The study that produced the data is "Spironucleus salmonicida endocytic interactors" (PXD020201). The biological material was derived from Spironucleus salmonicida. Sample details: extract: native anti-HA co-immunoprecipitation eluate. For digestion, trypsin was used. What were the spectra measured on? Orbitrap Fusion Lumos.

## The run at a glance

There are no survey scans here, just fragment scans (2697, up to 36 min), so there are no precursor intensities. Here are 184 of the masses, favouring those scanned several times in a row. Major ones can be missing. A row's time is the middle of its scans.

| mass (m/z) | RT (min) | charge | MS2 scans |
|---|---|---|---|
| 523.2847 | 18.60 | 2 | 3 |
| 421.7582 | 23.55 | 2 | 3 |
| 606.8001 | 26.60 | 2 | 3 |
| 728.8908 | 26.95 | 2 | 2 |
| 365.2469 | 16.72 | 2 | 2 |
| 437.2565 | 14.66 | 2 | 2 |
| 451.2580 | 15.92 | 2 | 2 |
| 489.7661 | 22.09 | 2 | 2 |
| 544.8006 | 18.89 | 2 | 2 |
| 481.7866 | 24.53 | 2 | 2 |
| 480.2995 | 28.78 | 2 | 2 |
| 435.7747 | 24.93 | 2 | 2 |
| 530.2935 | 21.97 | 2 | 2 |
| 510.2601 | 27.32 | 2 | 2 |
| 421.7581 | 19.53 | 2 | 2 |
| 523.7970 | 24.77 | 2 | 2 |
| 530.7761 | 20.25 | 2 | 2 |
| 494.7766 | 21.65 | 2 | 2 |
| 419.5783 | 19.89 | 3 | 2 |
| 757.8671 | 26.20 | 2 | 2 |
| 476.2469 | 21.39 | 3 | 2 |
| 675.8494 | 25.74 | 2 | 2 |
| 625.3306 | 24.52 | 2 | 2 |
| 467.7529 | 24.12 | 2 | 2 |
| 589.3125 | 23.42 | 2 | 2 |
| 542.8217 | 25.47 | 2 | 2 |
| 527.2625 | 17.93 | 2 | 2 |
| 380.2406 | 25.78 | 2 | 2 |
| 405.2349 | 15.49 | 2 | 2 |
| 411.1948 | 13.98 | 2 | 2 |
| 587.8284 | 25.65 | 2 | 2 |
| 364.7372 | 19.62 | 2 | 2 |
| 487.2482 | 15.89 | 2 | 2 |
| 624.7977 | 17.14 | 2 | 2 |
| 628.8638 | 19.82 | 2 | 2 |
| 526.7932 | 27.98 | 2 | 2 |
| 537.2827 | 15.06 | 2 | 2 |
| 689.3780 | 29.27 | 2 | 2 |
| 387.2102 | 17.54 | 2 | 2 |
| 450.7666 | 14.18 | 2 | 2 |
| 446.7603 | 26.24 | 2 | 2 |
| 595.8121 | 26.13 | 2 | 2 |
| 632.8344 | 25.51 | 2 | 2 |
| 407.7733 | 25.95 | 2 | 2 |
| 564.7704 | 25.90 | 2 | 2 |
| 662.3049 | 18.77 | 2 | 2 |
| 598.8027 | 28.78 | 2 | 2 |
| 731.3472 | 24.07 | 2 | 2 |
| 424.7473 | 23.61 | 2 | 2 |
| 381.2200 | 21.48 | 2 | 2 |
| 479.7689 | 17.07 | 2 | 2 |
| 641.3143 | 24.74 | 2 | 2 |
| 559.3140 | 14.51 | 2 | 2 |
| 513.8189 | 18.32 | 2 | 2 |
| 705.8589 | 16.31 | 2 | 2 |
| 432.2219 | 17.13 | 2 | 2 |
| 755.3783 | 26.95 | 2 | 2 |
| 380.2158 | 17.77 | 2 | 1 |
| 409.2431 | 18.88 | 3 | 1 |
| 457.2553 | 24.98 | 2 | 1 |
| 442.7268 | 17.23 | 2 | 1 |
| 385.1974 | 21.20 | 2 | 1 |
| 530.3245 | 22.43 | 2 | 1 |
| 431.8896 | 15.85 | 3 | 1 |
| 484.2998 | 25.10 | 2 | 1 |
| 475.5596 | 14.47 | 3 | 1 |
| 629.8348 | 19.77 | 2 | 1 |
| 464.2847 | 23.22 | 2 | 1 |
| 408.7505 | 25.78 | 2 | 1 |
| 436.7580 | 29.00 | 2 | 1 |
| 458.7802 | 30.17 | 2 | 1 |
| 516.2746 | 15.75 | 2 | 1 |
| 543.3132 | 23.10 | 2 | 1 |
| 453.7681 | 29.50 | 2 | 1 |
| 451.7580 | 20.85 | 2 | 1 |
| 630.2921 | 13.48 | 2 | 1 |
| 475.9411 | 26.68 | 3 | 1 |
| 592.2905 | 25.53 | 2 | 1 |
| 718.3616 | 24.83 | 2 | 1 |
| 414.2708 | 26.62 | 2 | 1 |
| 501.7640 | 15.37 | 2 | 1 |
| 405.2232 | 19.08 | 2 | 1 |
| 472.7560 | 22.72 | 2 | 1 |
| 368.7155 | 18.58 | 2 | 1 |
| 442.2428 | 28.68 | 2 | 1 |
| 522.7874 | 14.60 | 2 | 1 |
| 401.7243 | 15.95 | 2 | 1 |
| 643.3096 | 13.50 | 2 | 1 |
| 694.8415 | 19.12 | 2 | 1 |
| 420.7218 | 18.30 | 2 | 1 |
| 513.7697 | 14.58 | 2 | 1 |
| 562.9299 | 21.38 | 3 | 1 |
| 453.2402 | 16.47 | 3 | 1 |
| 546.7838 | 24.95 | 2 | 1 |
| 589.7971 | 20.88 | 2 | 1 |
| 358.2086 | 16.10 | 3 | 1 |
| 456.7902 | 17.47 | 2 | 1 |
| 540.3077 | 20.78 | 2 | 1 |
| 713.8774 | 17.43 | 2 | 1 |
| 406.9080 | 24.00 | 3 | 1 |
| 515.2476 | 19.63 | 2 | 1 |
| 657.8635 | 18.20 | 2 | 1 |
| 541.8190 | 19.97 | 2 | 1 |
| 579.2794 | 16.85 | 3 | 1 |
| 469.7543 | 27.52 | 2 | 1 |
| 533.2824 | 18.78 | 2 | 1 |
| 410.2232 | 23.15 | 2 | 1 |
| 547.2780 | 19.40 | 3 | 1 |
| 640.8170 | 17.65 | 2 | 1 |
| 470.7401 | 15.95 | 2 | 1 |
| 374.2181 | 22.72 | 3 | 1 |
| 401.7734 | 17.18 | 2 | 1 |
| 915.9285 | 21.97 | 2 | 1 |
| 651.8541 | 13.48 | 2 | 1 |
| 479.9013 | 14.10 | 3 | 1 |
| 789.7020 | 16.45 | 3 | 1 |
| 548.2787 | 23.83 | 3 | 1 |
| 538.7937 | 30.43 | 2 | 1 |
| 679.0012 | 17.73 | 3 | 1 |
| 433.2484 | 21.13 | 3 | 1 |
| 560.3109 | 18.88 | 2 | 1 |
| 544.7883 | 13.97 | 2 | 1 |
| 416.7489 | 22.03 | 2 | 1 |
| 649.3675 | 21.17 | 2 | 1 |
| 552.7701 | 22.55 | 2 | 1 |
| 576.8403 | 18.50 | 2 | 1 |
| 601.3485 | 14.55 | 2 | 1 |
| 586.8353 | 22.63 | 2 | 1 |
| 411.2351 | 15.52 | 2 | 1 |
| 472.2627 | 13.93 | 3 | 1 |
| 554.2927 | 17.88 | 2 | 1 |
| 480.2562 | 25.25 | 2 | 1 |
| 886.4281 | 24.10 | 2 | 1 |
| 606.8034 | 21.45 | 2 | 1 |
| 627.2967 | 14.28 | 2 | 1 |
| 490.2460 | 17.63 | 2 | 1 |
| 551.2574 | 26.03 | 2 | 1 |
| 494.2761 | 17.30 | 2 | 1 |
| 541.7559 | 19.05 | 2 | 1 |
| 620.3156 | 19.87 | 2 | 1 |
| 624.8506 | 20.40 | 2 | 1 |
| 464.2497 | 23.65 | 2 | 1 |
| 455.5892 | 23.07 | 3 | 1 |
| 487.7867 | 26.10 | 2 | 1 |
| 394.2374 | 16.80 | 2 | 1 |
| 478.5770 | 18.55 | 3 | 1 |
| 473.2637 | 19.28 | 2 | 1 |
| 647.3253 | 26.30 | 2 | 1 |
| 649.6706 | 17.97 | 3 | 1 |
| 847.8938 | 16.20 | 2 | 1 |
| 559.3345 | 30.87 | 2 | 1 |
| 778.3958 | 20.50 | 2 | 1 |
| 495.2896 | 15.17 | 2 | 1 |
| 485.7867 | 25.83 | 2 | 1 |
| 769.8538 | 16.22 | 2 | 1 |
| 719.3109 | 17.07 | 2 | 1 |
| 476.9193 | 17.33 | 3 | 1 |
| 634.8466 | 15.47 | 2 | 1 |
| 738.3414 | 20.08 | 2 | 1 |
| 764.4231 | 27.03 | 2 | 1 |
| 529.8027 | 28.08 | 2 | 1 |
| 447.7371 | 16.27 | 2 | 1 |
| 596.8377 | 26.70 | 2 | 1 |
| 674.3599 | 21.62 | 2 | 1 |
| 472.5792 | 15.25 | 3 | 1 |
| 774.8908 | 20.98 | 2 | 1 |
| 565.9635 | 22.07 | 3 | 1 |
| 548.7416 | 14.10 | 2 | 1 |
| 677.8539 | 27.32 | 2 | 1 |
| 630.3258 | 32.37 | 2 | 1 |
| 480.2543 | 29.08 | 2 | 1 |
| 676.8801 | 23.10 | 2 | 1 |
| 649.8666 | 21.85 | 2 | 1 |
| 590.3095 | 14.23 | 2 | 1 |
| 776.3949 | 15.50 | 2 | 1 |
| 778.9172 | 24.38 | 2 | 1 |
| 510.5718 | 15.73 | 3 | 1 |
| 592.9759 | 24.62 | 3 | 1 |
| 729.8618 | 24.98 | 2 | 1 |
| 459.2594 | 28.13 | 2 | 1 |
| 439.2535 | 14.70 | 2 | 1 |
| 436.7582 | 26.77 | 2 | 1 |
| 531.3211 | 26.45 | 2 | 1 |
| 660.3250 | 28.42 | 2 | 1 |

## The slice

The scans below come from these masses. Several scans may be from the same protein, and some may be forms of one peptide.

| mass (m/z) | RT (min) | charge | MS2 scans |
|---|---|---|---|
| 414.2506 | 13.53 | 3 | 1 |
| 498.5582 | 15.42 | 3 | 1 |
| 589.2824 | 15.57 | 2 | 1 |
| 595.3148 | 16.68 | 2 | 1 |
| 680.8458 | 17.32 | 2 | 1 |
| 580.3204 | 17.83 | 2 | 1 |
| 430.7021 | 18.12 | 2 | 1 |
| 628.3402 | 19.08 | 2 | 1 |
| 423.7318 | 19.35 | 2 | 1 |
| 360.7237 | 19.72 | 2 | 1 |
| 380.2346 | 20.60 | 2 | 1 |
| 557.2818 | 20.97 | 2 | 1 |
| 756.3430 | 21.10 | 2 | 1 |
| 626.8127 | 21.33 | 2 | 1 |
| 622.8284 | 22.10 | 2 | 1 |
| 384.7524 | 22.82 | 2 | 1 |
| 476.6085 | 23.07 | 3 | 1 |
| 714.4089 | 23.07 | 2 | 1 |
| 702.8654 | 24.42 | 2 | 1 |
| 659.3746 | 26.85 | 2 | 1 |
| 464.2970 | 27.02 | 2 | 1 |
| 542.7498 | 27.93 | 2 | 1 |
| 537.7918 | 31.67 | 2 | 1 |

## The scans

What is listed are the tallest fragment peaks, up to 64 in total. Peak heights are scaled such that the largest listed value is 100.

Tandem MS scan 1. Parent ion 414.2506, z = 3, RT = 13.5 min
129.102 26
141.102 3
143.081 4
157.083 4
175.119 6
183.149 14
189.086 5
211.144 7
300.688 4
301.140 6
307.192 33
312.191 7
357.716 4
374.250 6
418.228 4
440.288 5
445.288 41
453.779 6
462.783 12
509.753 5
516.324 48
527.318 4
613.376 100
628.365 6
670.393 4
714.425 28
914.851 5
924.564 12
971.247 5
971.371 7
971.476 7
Identified fragments:
m/z 143.081: internal AA
m/z 175.119: y1+
m/z 183.149: internal PI-CO
m/z 189.086: b2+
m/z 211.144: internal PI
m/z 307.192: y6++
m/z 312.191: internal PIT
m/z 357.716: y7++
m/z 374.250: y3+
m/z 440.288: internal KPIT
m/z 445.288: y4+
m/z 453.779: y9-H2O++
m/z 462.783: y9++
m/z 516.324: y5+
m/z 527.318: b5+
m/z 613.376: y6+
m/z 628.365: b6+
m/z 714.425: y7+
m/z 924.564: y9+
Candidate peptides:
1. TSKPITPAAAKR - secure

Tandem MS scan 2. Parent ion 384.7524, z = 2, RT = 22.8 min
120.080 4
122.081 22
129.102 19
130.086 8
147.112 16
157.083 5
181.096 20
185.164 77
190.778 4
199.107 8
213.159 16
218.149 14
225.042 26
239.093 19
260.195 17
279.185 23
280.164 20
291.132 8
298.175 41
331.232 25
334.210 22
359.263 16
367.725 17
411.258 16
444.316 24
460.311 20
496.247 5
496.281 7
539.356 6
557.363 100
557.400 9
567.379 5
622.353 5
Identified fragments:
m/z 129.102: y1-H2O+
m/z 130.086: y1-NH3+
m/z 147.112: y1+
m/z 218.149: y2+
m/z 331.232: y3+
m/z 444.316: y4+
m/z 557.400: y5+
Candidate peptides:
1. NPILLAK - probable

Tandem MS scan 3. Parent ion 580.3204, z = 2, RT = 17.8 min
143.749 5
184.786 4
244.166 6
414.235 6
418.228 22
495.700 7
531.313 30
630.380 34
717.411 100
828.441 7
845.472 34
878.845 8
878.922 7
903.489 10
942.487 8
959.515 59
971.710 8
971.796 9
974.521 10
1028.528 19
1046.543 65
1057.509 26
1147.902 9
Identified fragments:
m/z 244.166: y2+
m/z 414.235: y8-H2O++
m/z 418.228: y4+
m/z 531.313: y5+
m/z 630.380: y6+
m/z 717.411: y7+
m/z 828.441: y8-NH3+
m/z 845.472: y8+
m/z 942.487: y9-NH3+
m/z 959.515: y9+
m/z 1028.528: y10-H2O+
m/z 1046.543: y10+
Candidate peptides:
1. LSNQSVISSPK - secure

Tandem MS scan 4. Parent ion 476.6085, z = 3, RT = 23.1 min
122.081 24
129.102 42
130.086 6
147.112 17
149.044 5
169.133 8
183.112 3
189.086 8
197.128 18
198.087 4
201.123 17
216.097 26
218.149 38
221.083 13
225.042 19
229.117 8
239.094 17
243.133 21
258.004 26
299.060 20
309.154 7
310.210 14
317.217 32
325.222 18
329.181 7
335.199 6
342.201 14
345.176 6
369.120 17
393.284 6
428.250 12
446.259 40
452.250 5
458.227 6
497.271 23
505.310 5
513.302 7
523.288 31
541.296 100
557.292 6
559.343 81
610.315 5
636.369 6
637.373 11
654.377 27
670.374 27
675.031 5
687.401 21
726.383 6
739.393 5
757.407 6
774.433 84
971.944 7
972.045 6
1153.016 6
Identified fragments:
m/z 129.102: y1-H2O+
m/z 130.086: y1-NH3+
m/z 147.112: y1+
m/z 169.133: internal PV-CO
m/z 189.086: a2+
m/z 197.128: internal PV
m/z 198.087: internal SQ-H2O
m/z 201.123: y2-NH3+
m/z 216.097: internal SQ
m/z 218.149: y2+
m/z 229.117: internal EV
m/z 243.133: internal IE
m/z 310.210: internal PVI
m/z 317.217: y3+
m/z 325.222: internal KPV
m/z 329.181: internal ISQ
m/z 335.199: y6-H2O++
m/z 342.201: internal IEV
m/z 345.176: b3+
m/z 428.250: y4-H2O+
m/z 446.259: y4+
m/z 513.302: a5+
m/z 523.288: b5-H2O+
m/z 541.296: b5+
m/z 559.343: y5+
m/z 636.369: b6-H2O+
m/z 654.377: b6+
m/z 670.374: y6-NH3+
m/z 687.401: y6+
m/z 757.407: y7-NH3+
m/z 774.433: y7+
Candidate peptides:
1. DTKPVISQIEVAK - secure

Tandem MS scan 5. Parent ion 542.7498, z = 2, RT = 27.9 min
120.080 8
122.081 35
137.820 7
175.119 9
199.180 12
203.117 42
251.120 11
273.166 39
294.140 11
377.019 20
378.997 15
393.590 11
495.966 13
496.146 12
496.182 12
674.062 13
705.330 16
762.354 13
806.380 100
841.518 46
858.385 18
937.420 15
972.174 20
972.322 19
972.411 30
Identified fragments:
m/z 120.080: imm F
m/z 175.119: y1+
m/z 251.120: a2+
m/z 705.330: y5+
m/z 806.380: y6+
m/z 937.420: y7+
Candidate peptides:
1. FMTYYGFR - probable

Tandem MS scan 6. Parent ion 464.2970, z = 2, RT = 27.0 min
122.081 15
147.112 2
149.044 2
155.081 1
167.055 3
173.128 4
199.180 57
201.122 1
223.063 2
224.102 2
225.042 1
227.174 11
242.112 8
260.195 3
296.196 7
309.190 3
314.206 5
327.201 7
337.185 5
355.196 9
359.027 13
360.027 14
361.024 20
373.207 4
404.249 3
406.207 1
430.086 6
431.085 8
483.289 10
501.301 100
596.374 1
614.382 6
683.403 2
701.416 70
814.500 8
Identified fragments:
m/z 147.112: y1+
m/z 155.081: internal PG
m/z 173.128: internal IS-CO
m/z 199.180: a2+
m/z 201.122: internal IS
m/z 224.102: internal PGS-H2O
m/z 227.174: b2+
m/z 242.112: internal PGS
m/z 260.195: y2+
m/z 296.196: b3-H2O+
m/z 314.206: b3+
m/z 355.196: internal SIPG
m/z 404.249: y4+
m/z 483.289: y5-H2O+
m/z 501.301: y5+
m/z 596.374: y6-H2O+
m/z 614.382: y6+
m/z 683.403: y7-H2O+
m/z 701.416: y7+
m/z 814.500: y8+
Candidate peptides:
1. LISIPGSLK - secure

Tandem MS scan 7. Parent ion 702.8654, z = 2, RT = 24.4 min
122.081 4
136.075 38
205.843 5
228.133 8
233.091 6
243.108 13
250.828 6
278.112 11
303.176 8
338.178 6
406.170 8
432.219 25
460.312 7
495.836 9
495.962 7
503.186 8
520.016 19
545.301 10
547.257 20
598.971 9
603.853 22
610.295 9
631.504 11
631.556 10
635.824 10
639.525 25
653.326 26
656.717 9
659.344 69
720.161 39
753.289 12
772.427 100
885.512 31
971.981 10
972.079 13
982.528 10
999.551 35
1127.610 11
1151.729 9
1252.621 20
Identified fragments:
m/z 136.075: imm Y
m/z 228.133: internal NL
m/z 243.108: internal NQ
m/z 278.112: b2+
m/z 303.176: y2+
m/z 406.170: b3+
m/z 432.219: y3+
m/z 503.186: b4-NH3+
m/z 545.301: y4+
m/z 659.344: y5+
m/z 772.427: y6+
m/z 885.512: y7+
m/z 982.528: y8-NH3+
m/z 999.551: y8+
m/z 1127.610: y9+
Candidate peptides:
1. YNQNLINLEQR - secure

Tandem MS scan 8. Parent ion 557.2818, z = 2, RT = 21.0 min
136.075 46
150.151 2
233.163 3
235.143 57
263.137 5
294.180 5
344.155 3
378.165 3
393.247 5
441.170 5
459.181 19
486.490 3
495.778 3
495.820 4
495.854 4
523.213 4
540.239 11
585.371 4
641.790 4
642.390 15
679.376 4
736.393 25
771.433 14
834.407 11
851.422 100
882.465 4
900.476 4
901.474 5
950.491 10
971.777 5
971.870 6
Identified fragments:
m/z 136.075: imm Y
m/z 235.143: a2+
m/z 263.137: b2+
m/z 294.180: y2+
m/z 344.155: internal GSQA
m/z 378.165: b3+
m/z 393.247: y3+
m/z 679.376: y6+
m/z 736.393: y7+
m/z 851.422: y8+
m/z 950.491: y9+
Candidate peptides:
1. YVDGSQAVFK - secure

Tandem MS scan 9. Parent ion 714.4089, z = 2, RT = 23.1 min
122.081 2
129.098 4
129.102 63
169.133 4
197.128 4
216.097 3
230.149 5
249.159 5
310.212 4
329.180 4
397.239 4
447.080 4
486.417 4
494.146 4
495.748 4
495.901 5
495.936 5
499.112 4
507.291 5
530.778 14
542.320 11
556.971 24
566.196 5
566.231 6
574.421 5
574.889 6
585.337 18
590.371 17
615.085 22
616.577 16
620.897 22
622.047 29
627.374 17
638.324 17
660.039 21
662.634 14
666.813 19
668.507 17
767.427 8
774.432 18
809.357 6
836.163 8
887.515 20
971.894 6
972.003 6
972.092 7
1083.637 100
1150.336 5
Identified fragments:
m/z 129.102: y1-H2O+
m/z 310.212: internal PVI
m/z 329.180: internal ISQ
m/z 542.320: y10++
m/z 774.432: y7+
m/z 887.515: y8+
m/z 1083.637: y10+
Candidate peptides:
1. DTKPVISQIEVAK - probable

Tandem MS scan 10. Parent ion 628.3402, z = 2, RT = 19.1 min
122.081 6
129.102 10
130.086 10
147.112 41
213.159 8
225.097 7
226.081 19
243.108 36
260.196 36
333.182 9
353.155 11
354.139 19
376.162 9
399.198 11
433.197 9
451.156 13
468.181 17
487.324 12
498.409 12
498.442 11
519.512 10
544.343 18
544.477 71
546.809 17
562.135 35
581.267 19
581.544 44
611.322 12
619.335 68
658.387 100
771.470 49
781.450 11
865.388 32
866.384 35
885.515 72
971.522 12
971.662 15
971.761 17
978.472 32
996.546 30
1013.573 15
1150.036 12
Identified fragments:
m/z 129.102: y1-H2O+
m/z 130.086: y1-NH3+
m/z 147.112: y1+
m/z 225.097: b2-H2O+
m/z 226.081: b2-NH3+
m/z 243.108: b2+
m/z 260.196: y2+
m/z 353.155: b3-H2O+
m/z 354.139: b3-NH3+
m/z 399.198: internal NING
m/z 468.181: b4-NH3+
m/z 487.324: y4+
m/z 544.343: y5+
m/z 581.267: b5-NH3+
m/z 619.335: parent-H2O++
m/z 658.387: y6+
m/z 771.470: y7+
m/z 865.388: b8-H2O+
m/z 866.384: b8-H2O+ 13C
m/z 885.515: y8+
m/z 978.472: b9-H2O+
m/z 996.546: y9-NH3+
m/z 1013.573: y9+
Candidate peptides:
1. QNQNINGNIIK - secure

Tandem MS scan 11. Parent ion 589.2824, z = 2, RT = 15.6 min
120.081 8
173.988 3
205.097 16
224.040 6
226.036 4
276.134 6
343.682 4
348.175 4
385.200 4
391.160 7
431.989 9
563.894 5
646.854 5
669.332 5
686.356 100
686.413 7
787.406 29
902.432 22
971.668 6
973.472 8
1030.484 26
Identified fragments:
m/z 120.081: imm F
m/z 205.097: b2+
m/z 276.134: b3+
m/z 343.682: y6++
m/z 385.200: y7-H2O++
m/z 391.160: b4+
m/z 669.332: y6-NH3+
m/z 686.356: y6+
m/z 787.406: y7+
m/z 902.432: y8+
m/z 973.472: y9+
m/z 1030.484: y10+
Candidate peptides:
1. FGADTPQSAQR - secure

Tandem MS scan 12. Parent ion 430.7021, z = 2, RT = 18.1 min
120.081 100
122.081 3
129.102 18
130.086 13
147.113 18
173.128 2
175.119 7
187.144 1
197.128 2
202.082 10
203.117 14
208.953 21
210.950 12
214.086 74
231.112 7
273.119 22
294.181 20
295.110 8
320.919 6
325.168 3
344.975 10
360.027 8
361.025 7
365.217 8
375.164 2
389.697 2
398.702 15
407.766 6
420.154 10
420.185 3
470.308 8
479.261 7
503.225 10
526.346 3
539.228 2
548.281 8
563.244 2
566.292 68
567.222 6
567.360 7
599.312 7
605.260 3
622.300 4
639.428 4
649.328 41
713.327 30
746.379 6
Identified fragments:
m/z 120.081: imm F
m/z 129.102: y1-H2O+
m/z 130.086: y1-NH3+
m/z 147.113: y1+
m/z 202.082: internal SN
m/z 231.112: b2-CH4SO+
m/z 273.119: internal SNA
m/z 294.181: y2+
m/z 295.110: b2+
m/z 365.217: y3+
m/z 398.702: parent-CH4SO++
m/z 420.154: internal M[Oxidation]SNA
m/z 420.185: internal SNAF
m/z 479.261: y4+
m/z 503.225: b5-CH4SO+
m/z 539.228: a5+
m/z 548.281: y5-H2O+
m/z 566.292: y5+
m/z 567.222: b5+
m/z 649.328: y6-CH4SO+
m/z 713.327: y6+
Candidate peptides:
1. FM[Oxidation]SNAFK - secure

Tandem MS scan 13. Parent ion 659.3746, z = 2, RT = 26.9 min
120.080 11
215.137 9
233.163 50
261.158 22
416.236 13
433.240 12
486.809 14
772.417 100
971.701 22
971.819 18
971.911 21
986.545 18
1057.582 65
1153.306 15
Identified fragments:
m/z 120.080: imm F
m/z 215.137: internal TL
m/z 233.163: a2+
m/z 261.158: b2+
m/z 433.240: b4+
m/z 772.417: y7+
m/z 986.545: y9+
m/z 1057.582: y10+
Candidate peptides:
1. FIATLPANTEIK - probable

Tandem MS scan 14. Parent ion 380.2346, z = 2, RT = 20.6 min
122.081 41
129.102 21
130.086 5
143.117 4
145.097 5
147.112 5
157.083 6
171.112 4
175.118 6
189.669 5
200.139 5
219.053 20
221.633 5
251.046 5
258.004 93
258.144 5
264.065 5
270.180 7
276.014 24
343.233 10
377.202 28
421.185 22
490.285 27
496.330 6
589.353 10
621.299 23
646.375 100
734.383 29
Identified fragments:
m/z 129.102: y1-H2O+
m/z 130.086: y1-NH3+
m/z 143.117: a2+
m/z 147.112: y1+
m/z 171.112: b2+
m/z 258.144: y2-H2O+
m/z 270.180: b3+
m/z 377.202: y3+
m/z 490.285: y4+
m/z 589.353: y5+
m/z 646.375: y6+
Candidate peptides:
1. LGVLTEK - secure

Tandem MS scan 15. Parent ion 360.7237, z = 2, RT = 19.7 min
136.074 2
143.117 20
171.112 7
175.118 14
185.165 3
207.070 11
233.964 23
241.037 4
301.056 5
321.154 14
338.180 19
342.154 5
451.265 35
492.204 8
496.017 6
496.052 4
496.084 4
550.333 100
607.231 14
Identified fragments: none
Candidate peptides: no reliable match

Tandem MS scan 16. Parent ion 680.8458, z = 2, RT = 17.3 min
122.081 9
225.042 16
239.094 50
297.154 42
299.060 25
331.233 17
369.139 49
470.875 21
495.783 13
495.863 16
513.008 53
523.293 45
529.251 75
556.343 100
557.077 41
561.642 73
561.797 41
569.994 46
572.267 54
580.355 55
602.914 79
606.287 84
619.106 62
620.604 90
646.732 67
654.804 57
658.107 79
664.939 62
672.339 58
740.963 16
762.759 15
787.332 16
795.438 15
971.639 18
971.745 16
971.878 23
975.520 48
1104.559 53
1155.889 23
Identified fragments:
m/z 297.154: internal PQA
m/z 331.233: y3+
m/z 369.139: b3-NH3+
m/z 556.343: y5+
m/z 672.339: parent-NH3++
m/z 787.332: b6-H2O+
m/z 795.438: y7-NH3+
m/z 975.520: y8+
m/z 1104.559: y9+
Candidate peptides:
1. QQEYQQPQALK - probable

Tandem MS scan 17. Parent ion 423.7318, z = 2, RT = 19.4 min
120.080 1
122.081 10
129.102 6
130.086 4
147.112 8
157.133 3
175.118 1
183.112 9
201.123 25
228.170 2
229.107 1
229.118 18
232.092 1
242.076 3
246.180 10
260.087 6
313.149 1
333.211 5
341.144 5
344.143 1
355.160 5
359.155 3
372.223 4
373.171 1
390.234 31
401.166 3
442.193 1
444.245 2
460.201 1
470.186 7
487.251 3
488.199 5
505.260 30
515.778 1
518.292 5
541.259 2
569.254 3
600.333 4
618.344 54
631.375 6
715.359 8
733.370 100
Identified fragments:
m/z 129.102: y1-H2O+
m/z 130.086: y1-NH3+
m/z 147.112: y1+
m/z 201.123: a2+
m/z 228.170: y2-H2O+
m/z 229.118: b2+
m/z 242.076: internal DGS-H2O
m/z 246.180: y2+
m/z 260.087: internal DGS
m/z 333.211: y3+
m/z 344.143: internal DID
m/z 359.155: internal DGSV
m/z 372.223: y4-H2O+
m/z 373.171: internal IDGS
m/z 390.234: y4+
m/z 401.166: internal DIDG
m/z 487.251: y5-H2O+
m/z 505.260: y5+
m/z 600.333: y6-H2O+
m/z 618.344: y6+
m/z 715.359: y7-H2O+
m/z 733.370: y7+
Candidate peptides:
1. IDIDGSVK - secure

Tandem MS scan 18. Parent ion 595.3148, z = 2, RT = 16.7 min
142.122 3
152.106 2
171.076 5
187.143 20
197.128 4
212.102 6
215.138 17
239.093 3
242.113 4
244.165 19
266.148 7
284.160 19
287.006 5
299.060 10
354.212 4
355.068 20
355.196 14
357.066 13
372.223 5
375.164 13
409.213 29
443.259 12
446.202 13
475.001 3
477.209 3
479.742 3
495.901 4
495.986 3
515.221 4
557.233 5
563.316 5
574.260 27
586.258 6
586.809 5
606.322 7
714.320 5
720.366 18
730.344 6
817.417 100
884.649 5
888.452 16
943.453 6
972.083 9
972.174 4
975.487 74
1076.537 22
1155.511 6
Identified fragments:
m/z 187.143: a2+
m/z 197.128: b2-H2O+
m/z 212.102: internal PN
m/z 215.138: b2+
m/z 244.165: y2+
m/z 284.160: b3-H2O+
m/z 354.212: y3-H2O+
m/z 355.196: b4-H2O+
m/z 372.223: y3+
m/z 375.164: internal PNY
m/z 409.213: y7++
m/z 443.259: y4+
m/z 446.202: internal APNY
m/z 477.209: internal NYAQ
m/z 574.260: internal PNYAQ
m/z 606.322: y5+
m/z 720.366: y6+
m/z 730.344: b7-NH3+
m/z 817.417: y7+
m/z 888.452: y8+
m/z 975.487: y9+
m/z 1076.537: y10+
Candidate peptides:
1. ITSAPNYAQPK - secure

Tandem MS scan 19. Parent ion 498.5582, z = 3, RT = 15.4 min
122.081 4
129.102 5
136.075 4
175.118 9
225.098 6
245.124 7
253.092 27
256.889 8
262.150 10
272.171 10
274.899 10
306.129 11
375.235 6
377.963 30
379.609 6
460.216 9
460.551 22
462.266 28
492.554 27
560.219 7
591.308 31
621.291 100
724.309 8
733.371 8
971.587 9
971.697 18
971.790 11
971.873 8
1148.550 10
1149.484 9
Identified fragments:
m/z 136.075: imm Y
m/z 175.118: y1+
m/z 225.098: a2+
m/z 245.124: y2-NH3+
m/z 253.092: b2+
m/z 262.150: y2+
m/z 306.129: b5++
m/z 375.235: y3+
m/z 460.216: y11+++
m/z 462.266: y4+
m/z 492.554: parent-H2O+++
m/z 560.219: b9++
m/z 591.308: y5+
m/z 621.291: y10++
Candidate peptides:
1. DHSRDYEESISR - secure

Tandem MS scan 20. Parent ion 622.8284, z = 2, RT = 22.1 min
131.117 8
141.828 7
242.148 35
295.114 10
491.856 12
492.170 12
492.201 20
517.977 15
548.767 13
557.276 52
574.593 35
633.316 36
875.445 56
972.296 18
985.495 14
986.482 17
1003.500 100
Identified fragments:
m/z 242.148: b2+
m/z 557.276: y9-H2O++
m/z 633.316: y5+
m/z 875.445: y7+
m/z 985.495: y8-H2O+
m/z 986.482: y8-NH3+
m/z 1003.500: y8+
Candidate peptides:
1. IQQLESELER - probable

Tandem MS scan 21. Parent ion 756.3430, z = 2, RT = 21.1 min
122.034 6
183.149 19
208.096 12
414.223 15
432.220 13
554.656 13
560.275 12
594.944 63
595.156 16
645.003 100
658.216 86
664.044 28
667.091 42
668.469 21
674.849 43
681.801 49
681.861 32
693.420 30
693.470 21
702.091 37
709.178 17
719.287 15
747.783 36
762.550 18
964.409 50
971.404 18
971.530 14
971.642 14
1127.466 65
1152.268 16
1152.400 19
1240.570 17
Identified fragments:
m/z 432.220: y3+
m/z 560.275: y4+
m/z 964.409: y8+
m/z 1127.466: y9+
m/z 1240.570: y10+
Candidate peptides:
1. SSPLYGTMDQEQR - probable

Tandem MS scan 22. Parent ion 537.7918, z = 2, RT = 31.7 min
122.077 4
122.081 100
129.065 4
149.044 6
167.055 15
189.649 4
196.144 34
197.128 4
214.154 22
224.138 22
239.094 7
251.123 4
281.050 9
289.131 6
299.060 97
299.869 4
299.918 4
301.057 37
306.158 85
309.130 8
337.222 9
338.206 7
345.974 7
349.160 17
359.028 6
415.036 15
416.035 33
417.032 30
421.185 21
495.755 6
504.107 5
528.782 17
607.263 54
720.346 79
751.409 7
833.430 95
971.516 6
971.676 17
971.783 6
Identified fragments:
m/z 214.154: a2+
m/z 224.138: b2-H2O+
m/z 289.131: y2-NH3+
m/z 306.158: y2+
m/z 337.222: b3-H2O+
m/z 338.206: b3-NH3+
m/z 421.185: y3+
m/z 528.782: parent-H2O++
m/z 607.263: y4+
m/z 720.346: y5+
m/z 751.409: b6-H2O+
m/z 833.430: y6+
Candidate peptides:
1. QIILWDMR - secure

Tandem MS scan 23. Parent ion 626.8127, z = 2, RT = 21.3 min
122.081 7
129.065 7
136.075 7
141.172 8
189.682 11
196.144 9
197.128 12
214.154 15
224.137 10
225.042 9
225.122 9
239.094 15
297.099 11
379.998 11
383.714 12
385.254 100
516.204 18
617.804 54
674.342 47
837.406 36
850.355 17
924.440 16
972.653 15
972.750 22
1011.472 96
Identified fragments:
m/z 136.075: imm Y
m/z 214.154: a2+
m/z 224.137: b2-H2O+
m/z 225.122: b2-NH3+
m/z 385.254: y3+
m/z 617.804: parent-H2O++
m/z 674.342: y6+
m/z 837.406: y7+
m/z 850.355: b8-H2O+
m/z 924.440: y8+
m/z 1011.472: y9+
Candidate peptides:
1. QLSSYSSDPLR - secure

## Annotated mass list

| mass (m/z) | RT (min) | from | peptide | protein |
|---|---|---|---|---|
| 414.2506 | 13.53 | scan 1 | TSKPITPAAAKR | Uncharacterized protein (V6LXU7) |
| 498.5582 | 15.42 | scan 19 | DHSRDYEESISR | Sec31 (V6LNM4) |
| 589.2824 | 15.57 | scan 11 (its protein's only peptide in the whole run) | FGADTPQSAQR | HEAT repeat-containing protein 1 (V6LI23) (rests on one peptide) |
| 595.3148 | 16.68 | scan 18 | ITSAPNYAQPK | Uncharacterized protein (V6LV97) |
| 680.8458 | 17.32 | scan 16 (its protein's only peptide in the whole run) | QQEYQQPQALK | Insulinase (V6LL96) (rests on one peptide) |
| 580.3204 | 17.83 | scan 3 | LSNQSVISSPK | Uncharacterized protein (V6LXU7) |
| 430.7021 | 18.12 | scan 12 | FM[Oxidation]SNAFK | Sec31 (V6LNM4) |
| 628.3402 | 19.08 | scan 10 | QNQNINGNIIK | Uncharacterized protein (V6LV97) |
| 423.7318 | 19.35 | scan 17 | IDIDGSVK | Sec31 (V6LNM4) |
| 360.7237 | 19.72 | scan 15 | no label | - |
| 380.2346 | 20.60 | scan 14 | LGVLTEK | Uncharacterized protein (V6LWS8) |
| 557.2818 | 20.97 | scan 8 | YVDGSQAVFK | Sec31 (V6LNM4) |
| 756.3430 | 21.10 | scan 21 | SSPLYGTMDQEQR | ATP-dependent RNA helicase (V6LZ07) |
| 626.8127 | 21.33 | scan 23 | QLSSYSSDPLR | ATP-dependent RNA helicase (V6LZ07) |
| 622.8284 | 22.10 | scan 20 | IQQLESELER | Uncharacterized protein (V6LV97) |
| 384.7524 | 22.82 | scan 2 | NPILLAK | Uncharacterized protein (V6LWS8) |
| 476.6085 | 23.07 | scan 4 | DTKPVISQIEVAK | Uncharacterized protein (V6LXU7) |
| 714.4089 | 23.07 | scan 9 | DTKPVISQIEVAK | Uncharacterized protein (V6LXU7) |
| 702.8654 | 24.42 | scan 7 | YNQNLINLEQR | Uncharacterized protein (V6LXU7) |
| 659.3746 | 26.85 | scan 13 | FIATLPANTEIK | Uncharacterized protein (V6LWS8) |
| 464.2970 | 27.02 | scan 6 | LISIPGSLK | Sec31 (V6LNM4) |
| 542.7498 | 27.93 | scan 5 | FMTYYGFR | Uncharacterized protein (V6LWS8) |
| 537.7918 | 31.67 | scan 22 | QIILWDMR | Sec31 (V6LNM4) |

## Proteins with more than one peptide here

- Scans 1, 3, 4, 7 and 9: 4 peptides of Uncharacterized protein (SS50377_14205, V6LXU7). These scans cover residues 730-740, 754-766, 949-959 and 970-981 of its 1120 residues.
- Scans 2, 5, 13 and 14: 4 peptides of Uncharacterized protein (SS50377_11291, V6LWS8). These scans cover residues 221-234, 483-494 and 650-657 of its 996 residues.
- Scans 6, 8, 12, 17, 19 and 22: 6 peptides of Sec31 (SS50377_14898, V6LNM4). These scans cover residues 4-11, 52-60, 210-217, 251-260, 916-927 and 934-940 of its 940 residues.
- Scans 10, 18 and 20: 3 peptides of Uncharacterized protein (SS50377_15421, V6LV97). These scans cover residues 235-244, 626-636 and 905-915 of its 1088 residues.
- Scans 21 and 23: 2 peptides of ATP-dependent RNA helicase (SS50377_14059, V6LZ07). These scans cover residues 117-127 and 297-309 of its 905 residues.